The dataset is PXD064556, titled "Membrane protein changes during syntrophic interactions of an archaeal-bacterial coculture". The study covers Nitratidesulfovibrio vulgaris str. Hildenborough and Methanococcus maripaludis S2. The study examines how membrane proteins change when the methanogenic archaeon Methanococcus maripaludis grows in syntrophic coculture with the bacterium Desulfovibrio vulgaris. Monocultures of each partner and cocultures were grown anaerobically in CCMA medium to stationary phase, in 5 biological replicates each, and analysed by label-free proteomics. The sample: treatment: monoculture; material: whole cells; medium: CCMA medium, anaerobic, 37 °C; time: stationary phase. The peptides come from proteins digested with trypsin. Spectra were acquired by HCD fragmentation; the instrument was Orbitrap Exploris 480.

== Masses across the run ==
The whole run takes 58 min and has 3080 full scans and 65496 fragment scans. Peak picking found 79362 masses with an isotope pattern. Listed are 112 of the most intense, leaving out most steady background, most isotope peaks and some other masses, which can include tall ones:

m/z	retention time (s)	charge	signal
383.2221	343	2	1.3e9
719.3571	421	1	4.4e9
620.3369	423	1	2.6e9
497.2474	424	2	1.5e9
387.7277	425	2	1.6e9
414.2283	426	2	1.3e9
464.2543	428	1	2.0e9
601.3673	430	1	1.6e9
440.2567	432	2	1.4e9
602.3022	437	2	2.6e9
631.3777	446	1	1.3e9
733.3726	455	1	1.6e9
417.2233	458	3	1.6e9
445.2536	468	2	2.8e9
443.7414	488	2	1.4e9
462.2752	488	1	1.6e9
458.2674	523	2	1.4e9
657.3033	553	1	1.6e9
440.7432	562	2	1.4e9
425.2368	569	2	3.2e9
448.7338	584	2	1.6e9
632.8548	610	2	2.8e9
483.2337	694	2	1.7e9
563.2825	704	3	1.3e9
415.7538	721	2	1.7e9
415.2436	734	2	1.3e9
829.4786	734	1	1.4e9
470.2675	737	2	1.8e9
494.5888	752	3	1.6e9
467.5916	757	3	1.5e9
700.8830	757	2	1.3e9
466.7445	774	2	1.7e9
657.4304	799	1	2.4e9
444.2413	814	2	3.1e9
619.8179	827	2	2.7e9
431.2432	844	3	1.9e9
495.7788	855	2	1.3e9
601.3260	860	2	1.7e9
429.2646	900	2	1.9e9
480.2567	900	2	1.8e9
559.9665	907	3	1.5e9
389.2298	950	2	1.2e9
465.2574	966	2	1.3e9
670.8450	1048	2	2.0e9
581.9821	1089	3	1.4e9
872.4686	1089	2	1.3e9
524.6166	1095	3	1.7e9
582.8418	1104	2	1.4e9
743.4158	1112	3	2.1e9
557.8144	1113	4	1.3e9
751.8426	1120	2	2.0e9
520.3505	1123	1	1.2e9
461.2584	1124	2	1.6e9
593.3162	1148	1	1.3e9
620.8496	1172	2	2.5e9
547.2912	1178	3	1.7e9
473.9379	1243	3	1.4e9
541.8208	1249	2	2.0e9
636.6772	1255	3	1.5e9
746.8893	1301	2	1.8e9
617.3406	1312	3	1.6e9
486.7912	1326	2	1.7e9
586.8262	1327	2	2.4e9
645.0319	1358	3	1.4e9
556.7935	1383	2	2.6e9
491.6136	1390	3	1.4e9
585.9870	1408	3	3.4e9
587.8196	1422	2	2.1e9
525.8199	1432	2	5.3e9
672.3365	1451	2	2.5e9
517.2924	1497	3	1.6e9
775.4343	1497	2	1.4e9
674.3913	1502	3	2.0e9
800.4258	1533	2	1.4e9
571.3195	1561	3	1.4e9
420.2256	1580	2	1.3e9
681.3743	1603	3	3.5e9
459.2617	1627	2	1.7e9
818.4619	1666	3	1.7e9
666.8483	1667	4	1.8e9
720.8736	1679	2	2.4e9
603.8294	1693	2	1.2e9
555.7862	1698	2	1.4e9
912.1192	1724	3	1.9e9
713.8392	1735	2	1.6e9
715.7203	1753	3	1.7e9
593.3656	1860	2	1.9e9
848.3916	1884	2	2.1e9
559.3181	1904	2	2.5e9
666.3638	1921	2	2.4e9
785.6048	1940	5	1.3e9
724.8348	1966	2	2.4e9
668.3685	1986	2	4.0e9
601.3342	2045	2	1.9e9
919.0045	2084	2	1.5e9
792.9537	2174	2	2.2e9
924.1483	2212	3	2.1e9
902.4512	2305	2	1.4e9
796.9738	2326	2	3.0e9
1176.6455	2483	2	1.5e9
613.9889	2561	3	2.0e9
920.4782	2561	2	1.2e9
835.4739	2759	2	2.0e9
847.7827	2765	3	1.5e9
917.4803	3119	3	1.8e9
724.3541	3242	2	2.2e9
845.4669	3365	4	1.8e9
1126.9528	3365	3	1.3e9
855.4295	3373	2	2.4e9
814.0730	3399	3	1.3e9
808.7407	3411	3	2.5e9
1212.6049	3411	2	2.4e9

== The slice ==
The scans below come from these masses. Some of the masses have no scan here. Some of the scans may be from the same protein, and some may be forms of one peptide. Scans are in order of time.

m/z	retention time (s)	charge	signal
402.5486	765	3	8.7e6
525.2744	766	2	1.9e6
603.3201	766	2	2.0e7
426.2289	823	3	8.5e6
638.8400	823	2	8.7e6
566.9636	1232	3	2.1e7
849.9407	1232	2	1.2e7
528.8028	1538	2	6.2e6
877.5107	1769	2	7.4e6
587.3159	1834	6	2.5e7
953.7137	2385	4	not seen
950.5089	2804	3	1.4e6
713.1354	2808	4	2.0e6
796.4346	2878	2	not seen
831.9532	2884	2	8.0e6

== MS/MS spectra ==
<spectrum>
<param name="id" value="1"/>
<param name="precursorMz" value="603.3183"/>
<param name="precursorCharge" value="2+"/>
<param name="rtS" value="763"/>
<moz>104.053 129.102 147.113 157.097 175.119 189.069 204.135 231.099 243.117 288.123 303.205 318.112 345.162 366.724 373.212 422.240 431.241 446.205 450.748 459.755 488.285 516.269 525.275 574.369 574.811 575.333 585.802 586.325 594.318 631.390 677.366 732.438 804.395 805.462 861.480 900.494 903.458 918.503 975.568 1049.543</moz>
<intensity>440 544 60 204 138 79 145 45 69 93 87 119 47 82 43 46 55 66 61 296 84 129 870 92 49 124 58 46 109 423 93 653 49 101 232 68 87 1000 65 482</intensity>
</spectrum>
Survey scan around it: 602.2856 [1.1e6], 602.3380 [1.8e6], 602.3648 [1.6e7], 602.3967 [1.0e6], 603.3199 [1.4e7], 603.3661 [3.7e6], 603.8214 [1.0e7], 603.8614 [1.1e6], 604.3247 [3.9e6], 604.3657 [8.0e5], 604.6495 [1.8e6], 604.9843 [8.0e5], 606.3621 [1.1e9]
Top candidate: GVMGETGSALKR (99%)
Source protein: Dihydroorotate dehydrogenase (pyrD, Q6M033)
Interpreted peaks:
104.053: imm(M)
129.102: a2
157.097: b2
175.119: y1
189.069: MG internal
231.099: ET internal
318.112: MGE internal
345.162: b4
366.724: y7^2
422.240: y8-H2O^2
431.241: y8^2
450.748: y9-H2O^2
459.755: y9^2
516.269: b11^2
525.275: y10^2
574.369: y5
574.811: y11^2
594.318: precursor-H2O^2
631.390: y6
732.438: y7
861.480: y8
900.494: y9-H2O
918.503: y9
1049.543: y10

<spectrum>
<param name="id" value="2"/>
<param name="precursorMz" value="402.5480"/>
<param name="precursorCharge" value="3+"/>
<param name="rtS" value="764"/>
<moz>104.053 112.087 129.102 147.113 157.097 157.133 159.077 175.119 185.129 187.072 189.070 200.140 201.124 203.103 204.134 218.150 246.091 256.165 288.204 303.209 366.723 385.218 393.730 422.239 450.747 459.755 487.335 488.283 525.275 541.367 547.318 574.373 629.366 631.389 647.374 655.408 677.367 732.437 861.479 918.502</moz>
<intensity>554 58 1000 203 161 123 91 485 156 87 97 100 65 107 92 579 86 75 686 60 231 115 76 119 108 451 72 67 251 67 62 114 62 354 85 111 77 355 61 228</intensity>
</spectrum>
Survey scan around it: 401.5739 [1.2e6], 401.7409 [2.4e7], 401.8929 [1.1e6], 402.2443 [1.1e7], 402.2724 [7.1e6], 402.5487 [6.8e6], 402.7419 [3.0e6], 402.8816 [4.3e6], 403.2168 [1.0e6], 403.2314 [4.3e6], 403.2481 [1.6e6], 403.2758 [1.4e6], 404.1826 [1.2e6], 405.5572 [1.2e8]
Same neutral mass as scan 1, in a different charge state and at about the same time. The peaks in common include scan 1's y5, y6, y7, y7^2, y8, y9, y9^2 and y10^2.
Top candidate: GVMGETGSALKR (99%)
Source protein: Dihydroorotate dehydrogenase (pyrD, Q6M033)
Interpreted peaks:
104.053: imm(M)
112.087: imm(R-NH3)
129.102: a2
157.097: b2
157.133: AL-CO internal
159.077: TG internal
175.119: y1
185.129: AL internal
187.072: GE internal
189.070: MG internal
200.140: y3-NH3^2
366.723: y7^2
422.239: y8-H2O^2
450.747: y9-H2O^2
459.755: y9^2
487.335: y4
525.275: y10^2
574.373: y5
631.389: y6
732.437: y7
861.479: y8
918.502: y9

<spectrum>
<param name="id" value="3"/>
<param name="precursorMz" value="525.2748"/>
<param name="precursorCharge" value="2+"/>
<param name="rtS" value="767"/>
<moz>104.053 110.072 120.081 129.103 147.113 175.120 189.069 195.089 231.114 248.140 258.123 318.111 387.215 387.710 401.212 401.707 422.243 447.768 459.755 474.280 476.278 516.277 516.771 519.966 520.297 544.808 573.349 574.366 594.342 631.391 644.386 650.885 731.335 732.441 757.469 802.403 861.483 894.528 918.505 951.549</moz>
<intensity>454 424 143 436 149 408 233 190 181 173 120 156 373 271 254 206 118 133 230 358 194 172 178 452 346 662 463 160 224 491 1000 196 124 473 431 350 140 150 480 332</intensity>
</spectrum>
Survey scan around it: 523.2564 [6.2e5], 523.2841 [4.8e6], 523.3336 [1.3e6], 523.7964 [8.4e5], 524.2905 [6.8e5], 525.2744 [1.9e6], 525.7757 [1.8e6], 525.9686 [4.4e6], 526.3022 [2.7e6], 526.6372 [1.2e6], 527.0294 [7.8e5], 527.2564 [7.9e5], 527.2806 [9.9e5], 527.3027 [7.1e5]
Compared with scan 1, this peptide measures about 156.09 Da lighter. The two peak together, so the shorter may have broken off the longer in the ion source. Recurring here: scan 1's y1, y5, y6, y7, y8, y9 and y9^2. Shifted by that mass: scan 1's b4 to 189.069 (b2 here).
Top candidate: MGETGSALKR (99%)
Source protein: Dihydroorotate dehydrogenase (pyrD, Q6M033)
Interpreted peaks:
104.053: imm(M)
175.120: y1
189.069: b2
318.111: b3
422.243: y8-H2O^2
459.755: y9^2
574.366: y5
631.391: y6
732.441: y7
861.483: y8
918.505: y9

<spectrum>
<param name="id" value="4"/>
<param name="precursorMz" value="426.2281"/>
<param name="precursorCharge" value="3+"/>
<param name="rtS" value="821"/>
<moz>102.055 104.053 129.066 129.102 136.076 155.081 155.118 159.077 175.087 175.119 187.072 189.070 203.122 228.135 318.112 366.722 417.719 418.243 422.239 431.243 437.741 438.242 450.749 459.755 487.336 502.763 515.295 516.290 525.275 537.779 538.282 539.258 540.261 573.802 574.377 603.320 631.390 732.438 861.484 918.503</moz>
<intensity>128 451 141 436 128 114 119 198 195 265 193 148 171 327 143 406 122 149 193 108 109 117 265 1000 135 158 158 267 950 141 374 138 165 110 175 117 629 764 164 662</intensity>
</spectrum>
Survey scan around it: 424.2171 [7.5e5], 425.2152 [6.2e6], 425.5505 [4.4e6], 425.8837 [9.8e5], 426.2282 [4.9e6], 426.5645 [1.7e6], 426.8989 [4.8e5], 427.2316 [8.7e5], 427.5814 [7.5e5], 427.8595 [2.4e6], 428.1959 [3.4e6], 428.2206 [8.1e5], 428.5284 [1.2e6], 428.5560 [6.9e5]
Relative to scan 2, the neutral mass is about 71.04 Da heavier. Recurring here: that scan's y4, y6, y7, y7^2, y8, y9, y9^2 and y10^2. Moved by the same mass: scan 2's b2 to 228.135 (b3 here).
Top candidate: AGVMGETGSALKR (99%)
Source protein: Dihydroorotate dehydrogenase (pyrD, Q6M033)
Interpreted peaks:
102.055: imm(E)
104.053: imm(M)
129.066: b2
159.077: TG internal
175.119: y1
187.072: GE internal
189.070: MG internal
228.135: b3
318.112: MGE internal
366.722: y7^2
422.239: y8-H2O^2
431.243: y8^2
450.749: y9-H2O^2
459.755: y9^2
487.336: y4
525.275: y10^2
603.320: y12^2
631.390: y6
732.438: y7
861.484: y8
918.503: y9

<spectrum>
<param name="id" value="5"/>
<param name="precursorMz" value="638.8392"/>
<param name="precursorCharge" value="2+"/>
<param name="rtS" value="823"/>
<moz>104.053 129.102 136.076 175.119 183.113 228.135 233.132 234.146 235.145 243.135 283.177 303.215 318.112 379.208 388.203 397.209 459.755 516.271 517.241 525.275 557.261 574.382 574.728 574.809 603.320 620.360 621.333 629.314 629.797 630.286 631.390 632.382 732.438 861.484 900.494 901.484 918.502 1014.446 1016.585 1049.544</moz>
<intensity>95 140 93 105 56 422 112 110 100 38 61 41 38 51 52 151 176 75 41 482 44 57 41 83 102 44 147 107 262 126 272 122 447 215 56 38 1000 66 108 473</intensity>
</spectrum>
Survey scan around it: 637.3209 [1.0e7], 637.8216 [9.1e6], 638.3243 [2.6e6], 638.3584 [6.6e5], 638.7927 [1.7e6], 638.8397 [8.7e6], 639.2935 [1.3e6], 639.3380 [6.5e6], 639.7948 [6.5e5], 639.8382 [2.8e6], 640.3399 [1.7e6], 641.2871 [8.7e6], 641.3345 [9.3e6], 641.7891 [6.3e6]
The same neutral mass as scan 4, at another charge and at about the same time. The peaks in common include that scan's y1, y6, y7, y8, y9, y9^2, y10^2 and y12^2.
Top candidate: AGVMGETGSALKR (99%)
Source protein: Dihydroorotate dehydrogenase (pyrD, Q6M033)
Interpreted peaks:
104.053: imm(M)
175.119: y1
228.135: b3
303.215: y2
318.112: MGE internal
459.755: y9^2
516.271: y10-H2O^2
525.275: y10^2
574.809: y11^2
603.320: y12^2
631.390: y6
732.438: y7
861.484: y8
900.494: y9-H2O
901.484: y9-NH3
918.502: y9
1049.544: y10

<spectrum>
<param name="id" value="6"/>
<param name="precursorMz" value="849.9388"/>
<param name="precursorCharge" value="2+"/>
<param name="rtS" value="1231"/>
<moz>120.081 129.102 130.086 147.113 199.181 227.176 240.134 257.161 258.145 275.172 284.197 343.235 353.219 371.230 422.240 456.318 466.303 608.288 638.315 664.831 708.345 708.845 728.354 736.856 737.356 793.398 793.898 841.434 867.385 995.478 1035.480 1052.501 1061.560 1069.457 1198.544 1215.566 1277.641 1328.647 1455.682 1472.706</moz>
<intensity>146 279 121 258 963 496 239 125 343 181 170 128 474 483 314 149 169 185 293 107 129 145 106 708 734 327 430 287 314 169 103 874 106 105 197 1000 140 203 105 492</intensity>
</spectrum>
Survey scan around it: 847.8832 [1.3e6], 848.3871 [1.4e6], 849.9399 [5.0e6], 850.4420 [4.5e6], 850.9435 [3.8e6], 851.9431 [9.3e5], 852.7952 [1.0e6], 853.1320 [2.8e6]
Top candidate: IIGSIYGKNDSEFQK (99%)
Source protein: Dihydroorotate dehydrogenase (pyrD, Q6M033)
Interpreted peaks:
120.081: imm(F)
129.102: y1-H2O
130.086: y1-NH3
147.113: y1
199.181: a2
227.176: b2
257.161: y2-H2O
258.145: y2-NH3
275.172: y2
284.197: b3
343.235: a4
353.219: b4-H2O
371.230: b4
422.240: y3
466.303: b5-H2O
608.288: y10^2
638.315: y5
664.831: y11^2
708.345: y12^2
708.845: y12^2 isotope
736.856: y13^2
737.356: y13^2 isotope
793.398: y14^2
793.898: y14^2 isotope
841.434: precursor-NH3^2
867.385: y7
995.478: y8
1035.480: y9-NH3
1052.501: y9
1061.560: b10
1198.544: y10-NH3
1215.566: y10
1277.641: b12
1328.647: y11
1455.682: y13-NH3
1472.706: y13

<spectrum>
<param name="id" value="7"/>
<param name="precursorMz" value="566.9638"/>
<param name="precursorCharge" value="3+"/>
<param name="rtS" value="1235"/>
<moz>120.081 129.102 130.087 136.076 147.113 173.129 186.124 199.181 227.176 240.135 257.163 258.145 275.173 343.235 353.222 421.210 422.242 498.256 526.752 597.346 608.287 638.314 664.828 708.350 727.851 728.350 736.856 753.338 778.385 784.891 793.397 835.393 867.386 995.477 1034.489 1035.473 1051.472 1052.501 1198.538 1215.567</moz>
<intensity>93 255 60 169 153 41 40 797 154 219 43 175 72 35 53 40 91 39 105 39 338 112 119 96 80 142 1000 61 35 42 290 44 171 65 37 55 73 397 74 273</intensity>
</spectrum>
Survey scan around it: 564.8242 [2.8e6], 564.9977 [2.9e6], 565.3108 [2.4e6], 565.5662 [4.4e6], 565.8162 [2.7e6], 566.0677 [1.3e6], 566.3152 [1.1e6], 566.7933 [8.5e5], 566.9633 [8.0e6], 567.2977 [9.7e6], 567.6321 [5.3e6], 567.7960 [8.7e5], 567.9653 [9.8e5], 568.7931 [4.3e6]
The same neutral mass as scan 6, at another charge and at about the same time. Recurring here: that scan's y8, y9, y10, y10^2, y11^2, y12^2, y13^2 and y14^2.
Top candidate: IIGSIYGKNDSEFQK (99%)
Source protein: Dihydroorotate dehydrogenase (pyrD, Q6M033)
Interpreted peaks:
120.081: imm(F)
129.102: y1-H2O
130.087: y1-NH3
136.076: imm(Y)
147.113: y1
186.124: GK internal
199.181: a2
227.176: b2
257.163: y2-H2O
258.145: y2-NH3
275.173: y2
353.222: b4-H2O
421.210: GSIY internal
422.242: y3
526.752: y9^2
608.287: y10^2
638.314: y5
664.828: y11^2
708.350: y12^2
727.851: y13-H2O^2
728.350: y13-NH3^2
736.856: y13^2
753.338: y6
784.891: y14-NH3^2
793.397: y14^2
867.386: y7
995.477: y8
1034.489: y9-H2O
1035.473: y9-NH3
1052.501: y9
1198.538: y10-NH3
1215.567: y10

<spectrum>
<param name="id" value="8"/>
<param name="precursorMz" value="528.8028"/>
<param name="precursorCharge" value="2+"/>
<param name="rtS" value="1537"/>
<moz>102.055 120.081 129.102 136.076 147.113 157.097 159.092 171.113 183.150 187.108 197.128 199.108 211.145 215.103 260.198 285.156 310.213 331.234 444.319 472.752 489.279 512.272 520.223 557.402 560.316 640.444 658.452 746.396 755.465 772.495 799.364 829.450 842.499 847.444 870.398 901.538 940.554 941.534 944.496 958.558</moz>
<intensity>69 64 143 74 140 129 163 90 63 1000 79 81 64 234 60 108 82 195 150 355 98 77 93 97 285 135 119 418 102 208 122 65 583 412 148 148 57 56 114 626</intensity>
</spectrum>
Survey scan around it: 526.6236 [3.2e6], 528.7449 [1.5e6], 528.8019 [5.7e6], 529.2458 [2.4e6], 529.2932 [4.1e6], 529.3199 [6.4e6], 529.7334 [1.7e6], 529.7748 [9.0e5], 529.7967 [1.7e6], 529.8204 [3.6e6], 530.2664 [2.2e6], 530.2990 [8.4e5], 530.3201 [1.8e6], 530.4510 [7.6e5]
Top candidate: DVSDIPVIAK (98%)
Source protein: Dihydroorotate dehydrogenase (pyrD, Q6M033)
Interpreted peaks:
129.102: y1-H2O
147.113: y1
187.108: a2
215.103: b2
310.213: IPV internal
331.234: y3
640.444: y6
755.465: y7
842.499: y8

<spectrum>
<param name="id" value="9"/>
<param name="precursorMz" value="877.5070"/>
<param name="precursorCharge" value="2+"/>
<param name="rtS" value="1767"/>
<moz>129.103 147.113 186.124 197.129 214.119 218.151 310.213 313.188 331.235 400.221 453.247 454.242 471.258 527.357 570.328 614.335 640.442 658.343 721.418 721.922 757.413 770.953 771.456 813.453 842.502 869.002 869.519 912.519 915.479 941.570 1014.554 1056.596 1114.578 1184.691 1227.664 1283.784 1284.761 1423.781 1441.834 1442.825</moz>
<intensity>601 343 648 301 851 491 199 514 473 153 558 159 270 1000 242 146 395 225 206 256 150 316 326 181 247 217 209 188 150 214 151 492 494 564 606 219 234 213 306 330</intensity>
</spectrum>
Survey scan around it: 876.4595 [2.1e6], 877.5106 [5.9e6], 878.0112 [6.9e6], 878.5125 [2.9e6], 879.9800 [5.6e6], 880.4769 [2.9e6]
Against scan 8, this peptide measures about 697.41 Da heavier. Shared peaks include scan 8's y1, y3, y6 and y8. Shifted by that mass: that scan's b2 to 912.519 (b9 here).
Top candidate: NVVSAVKDVSDIPVIAK (99%)
Source protein: Dihydroorotate dehydrogenase (pyrD, Q6M033)
Interpreted peaks:
129.103: y1-H2O
147.113: y1
186.124: a2
197.129: PV internal
214.119: b2
218.151: y2
310.213: IPV internal
313.188: b3
331.235: y3
400.221: b4
453.247: b5-H2O
471.258: b5
527.357: y5
570.328: b6
614.335: b12^2
640.442: y6
721.418: y14^2
721.922: y14^2 isotope
770.953: y15^2
771.456: y15^2 isotope
813.453: b8
842.502: y8
869.002: precursor-NH3^2
912.519: b9
941.570: y9
1056.596: y10
1114.578: b11
1184.691: y11
1227.664: b12
1423.781: b14
1441.834: y14
1442.825: y14 isotope

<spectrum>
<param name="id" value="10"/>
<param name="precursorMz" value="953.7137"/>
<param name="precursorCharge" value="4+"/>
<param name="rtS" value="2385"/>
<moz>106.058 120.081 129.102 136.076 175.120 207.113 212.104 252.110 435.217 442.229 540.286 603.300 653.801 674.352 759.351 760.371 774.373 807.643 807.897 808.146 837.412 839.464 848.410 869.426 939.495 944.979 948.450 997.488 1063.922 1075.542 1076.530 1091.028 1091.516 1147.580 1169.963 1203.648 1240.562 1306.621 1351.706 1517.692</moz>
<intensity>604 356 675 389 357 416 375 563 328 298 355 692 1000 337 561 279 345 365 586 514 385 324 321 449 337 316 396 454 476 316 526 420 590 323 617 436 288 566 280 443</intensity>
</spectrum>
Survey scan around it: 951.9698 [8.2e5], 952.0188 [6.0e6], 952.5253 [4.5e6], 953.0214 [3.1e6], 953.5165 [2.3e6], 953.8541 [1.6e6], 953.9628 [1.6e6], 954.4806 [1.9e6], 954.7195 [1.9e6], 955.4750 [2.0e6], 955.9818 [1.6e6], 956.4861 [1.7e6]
Top candidate: KPGHNNPTMVEVEGGFLNAMGLPNPGADEYAGEIER picked at isotope +1 (65%) or KPGHNNPTMVEVEGGFLN(deam)AMGLPNPGADEYAGEIER (25%)
A deamidated peptide is hard to tell from a heavier isotope of the unmodified one.
Source protein: Dihydroorotate dehydrogenase (pyrD, Q6M033)
Interpreted peaks for the first candidate:
120.081: imm(F)
136.076: imm(Y)
175.120: y1
653.801: y12^2
674.352: y6
759.351: y14^2
774.373: b15^2
837.412: y7
948.450: y8-H2O
1076.530: b10
1091.028: b21^2
1517.692: y14

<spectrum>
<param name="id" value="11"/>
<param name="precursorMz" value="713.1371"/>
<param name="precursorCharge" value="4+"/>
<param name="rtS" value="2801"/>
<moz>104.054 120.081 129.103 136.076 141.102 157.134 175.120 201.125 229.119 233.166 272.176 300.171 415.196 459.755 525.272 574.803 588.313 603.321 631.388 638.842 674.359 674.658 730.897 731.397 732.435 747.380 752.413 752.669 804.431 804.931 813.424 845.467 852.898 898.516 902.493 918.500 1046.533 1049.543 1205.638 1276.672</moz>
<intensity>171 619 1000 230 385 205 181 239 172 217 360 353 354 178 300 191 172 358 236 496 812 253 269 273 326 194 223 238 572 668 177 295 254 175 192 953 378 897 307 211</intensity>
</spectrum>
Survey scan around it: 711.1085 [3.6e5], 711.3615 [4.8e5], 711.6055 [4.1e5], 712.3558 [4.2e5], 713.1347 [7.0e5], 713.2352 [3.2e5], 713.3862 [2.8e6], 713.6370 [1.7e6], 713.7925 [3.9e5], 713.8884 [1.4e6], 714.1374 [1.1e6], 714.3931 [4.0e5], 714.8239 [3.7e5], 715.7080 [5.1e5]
Against scan 5, this peptide measures about 1572.86 Da heavier. Recurring here: that scan's y6, y7, y9, y9^2, y10, y10^2, y11^2 and y12^2.
Top candidate: LWDIEFKNPVFLAAGVMGETGSALKR (99%)
Source protein: Dihydroorotate dehydrogenase (pyrD, Q6M033)
Interpreted peaks:
104.054: imm(M)
120.081: imm(F)
175.120: y1
201.125: DI-CO internal
229.119: DI internal
272.176: a2
300.171: b2
415.196: b3
459.755: y9^2
525.272: y10^2
574.803: y11^2
603.321: y12^2
631.388: y6
638.842: y13^2
674.359: y14^2
730.897: y15^2
731.397: y15^2 isotope
732.435: y7
804.431: y16^2
804.931: y16^2 isotope
845.467: y17-NH3^2
902.493: y18^2
918.500: y9
1046.533: b8
1049.543: y10
1205.638: y12
1276.672: y13

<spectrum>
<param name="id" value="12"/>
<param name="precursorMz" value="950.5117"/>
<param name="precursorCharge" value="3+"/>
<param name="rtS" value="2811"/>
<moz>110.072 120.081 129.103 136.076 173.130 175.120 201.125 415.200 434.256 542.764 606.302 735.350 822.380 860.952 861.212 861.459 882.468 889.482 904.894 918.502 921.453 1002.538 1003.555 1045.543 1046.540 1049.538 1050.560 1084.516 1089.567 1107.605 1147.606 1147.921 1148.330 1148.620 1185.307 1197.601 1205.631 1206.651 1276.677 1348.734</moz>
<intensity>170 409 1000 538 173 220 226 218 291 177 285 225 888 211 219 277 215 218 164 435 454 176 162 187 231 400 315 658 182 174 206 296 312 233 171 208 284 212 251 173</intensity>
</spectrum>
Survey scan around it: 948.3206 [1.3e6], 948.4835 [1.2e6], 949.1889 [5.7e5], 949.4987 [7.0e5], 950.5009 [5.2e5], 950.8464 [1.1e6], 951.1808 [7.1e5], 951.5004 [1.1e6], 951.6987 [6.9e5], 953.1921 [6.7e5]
The same neutral mass as scan 11, at another charge and at about the same time. The peaks in common include that scan's b3, b8, y1, y9, y10, y12 and y13.
Top candidate: LWDIEFKNPVFLAAGVMGETGSALKR (90%)
Source protein: Dihydroorotate dehydrogenase (pyrD, Q6M033)
Interpreted peaks:
120.081: imm(F)
175.120: y1
415.200: b3
918.502: y9
1046.540: b8
1049.538: y10
1050.560: b19-H2O^2
1148.620: y11
1205.631: y12
1276.677: y13

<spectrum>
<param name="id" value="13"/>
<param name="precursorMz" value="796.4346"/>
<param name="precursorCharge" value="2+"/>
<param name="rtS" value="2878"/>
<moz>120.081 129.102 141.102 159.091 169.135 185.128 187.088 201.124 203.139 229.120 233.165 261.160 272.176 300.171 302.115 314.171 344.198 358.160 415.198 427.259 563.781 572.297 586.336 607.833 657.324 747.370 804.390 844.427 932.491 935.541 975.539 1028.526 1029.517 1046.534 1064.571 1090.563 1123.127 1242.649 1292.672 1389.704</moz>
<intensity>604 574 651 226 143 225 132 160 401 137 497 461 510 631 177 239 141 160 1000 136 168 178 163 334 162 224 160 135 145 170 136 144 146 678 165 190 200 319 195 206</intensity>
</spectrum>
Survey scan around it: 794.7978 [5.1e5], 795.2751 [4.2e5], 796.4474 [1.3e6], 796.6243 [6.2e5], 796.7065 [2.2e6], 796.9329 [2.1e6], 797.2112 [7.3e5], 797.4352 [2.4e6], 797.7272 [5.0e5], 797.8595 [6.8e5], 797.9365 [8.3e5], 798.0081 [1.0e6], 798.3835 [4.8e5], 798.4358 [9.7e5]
Relative to scan 11, the neutral mass is about 1257.66 Da lighter. Recurring here: that scan's b2, b3 and b8.
Top candidate: LWDIEFKNPVFLA (99%)
Source protein: Dihydroorotate dehydrogenase (pyrD, Q6M033)
Interpreted peaks:
120.081: imm(F)
159.091: imm(W)
185.128: y2-H2O
201.124: DI-CO internal
203.139: y2
229.120: DI internal
233.165: FL-CO internal
261.160: FL internal
272.176: a2
300.171: b2
302.115: WD internal
344.198: PVF internal
358.160: DIE internal
415.198: b3
563.781: b9-NH3^2
572.297: b9^2
657.324: b5
804.390: b6
932.491: b7
935.541: y8
1028.526: b8-H2O
1029.517: b8-NH3
1046.534: b8
1064.571: y9
1242.649: b10
1292.672: y11
1389.704: b11

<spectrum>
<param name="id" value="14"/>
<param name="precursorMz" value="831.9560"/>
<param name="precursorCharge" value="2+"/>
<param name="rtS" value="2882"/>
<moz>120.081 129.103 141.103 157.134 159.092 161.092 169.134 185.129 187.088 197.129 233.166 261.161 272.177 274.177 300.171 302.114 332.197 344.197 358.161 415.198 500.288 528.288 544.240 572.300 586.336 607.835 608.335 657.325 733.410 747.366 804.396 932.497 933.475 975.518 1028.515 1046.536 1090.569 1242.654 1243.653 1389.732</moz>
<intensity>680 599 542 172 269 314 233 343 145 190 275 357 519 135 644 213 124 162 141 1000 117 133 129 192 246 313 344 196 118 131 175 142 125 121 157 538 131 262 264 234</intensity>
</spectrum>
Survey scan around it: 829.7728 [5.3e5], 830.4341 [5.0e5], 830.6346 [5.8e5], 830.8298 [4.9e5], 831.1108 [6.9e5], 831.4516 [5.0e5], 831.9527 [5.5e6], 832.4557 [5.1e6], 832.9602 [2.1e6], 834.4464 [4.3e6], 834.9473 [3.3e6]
Relative to scan 13, the neutral mass is about 71.04 Da heavier. Shared peaks include scan 13's b3, b5, b6, b7, b8, b9^2, b10 and b11. Moved by the same mass: scan 13's y2 to 274.177 (y3 here).
Top candidate: LWDIEFKNPVFLAA (99%)
Source protein: Dihydroorotate dehydrogenase (pyrD, Q6M033)
Interpreted peaks:
120.081: imm(F)
157.134: LA-CO internal
159.092: imm(W)
161.092: y2
169.134: PV-CO internal
185.129: LA internal
197.129: PV internal
233.166: FL-CO internal
261.161: FL internal
272.177: a2
274.177: y3
300.171: b2
302.114: WD internal
332.197: FLA internal
344.197: PVF internal
358.161: DIE internal
415.198: b3
500.288: a4
528.288: b4
544.240: WDIE internal
572.300: b9^2
657.325: b5
804.396: b6
932.497: b7
1028.515: b8-H2O
1046.536: b8
1242.654: b10
1243.653: b10 isotope
1389.732: b11

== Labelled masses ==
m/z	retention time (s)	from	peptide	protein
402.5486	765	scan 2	GVMGETGSALKR	pyrD
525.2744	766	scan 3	MGETGSALKR	pyrD
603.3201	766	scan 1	GVMGETGSALKR	pyrD
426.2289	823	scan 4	AGVMGETGSALKR	pyrD
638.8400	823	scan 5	AGVMGETGSALKR	pyrD
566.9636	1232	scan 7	IIGSIYGKNDSEFQK	pyrD
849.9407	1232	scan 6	IIGSIYGKNDSEFQK	pyrD
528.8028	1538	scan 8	DVSDIPVIAK	pyrD
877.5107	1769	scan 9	NVVSAVKDVSDIPVIAK	pyrD
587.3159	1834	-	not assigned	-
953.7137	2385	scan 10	KPGHNNPTMVEVEGGFLNAMGLPNPGADEYAGEIER picked at isotope +1 (uncertain)	pyrD
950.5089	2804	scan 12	LWDIEFKNPVFLAAGVMGETGSALKR	pyrD
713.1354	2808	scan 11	LWDIEFKNPVFLAAGVMGETGSALKR	pyrD
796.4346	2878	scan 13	LWDIEFKNPVFLA	pyrD
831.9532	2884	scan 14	LWDIEFKNPVFLAA	pyrD

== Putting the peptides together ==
- Scans 1, 2, 3, 4, 5, 6, 7, 8, 9, 10, 11, 12, 13 and 14: 10 peptides of Dihydroorotate dehydrogenase (pyrD, Q6M033). These scans cover residues 6-31, 50-85, 97-111 and 149-165 of its 304 residues.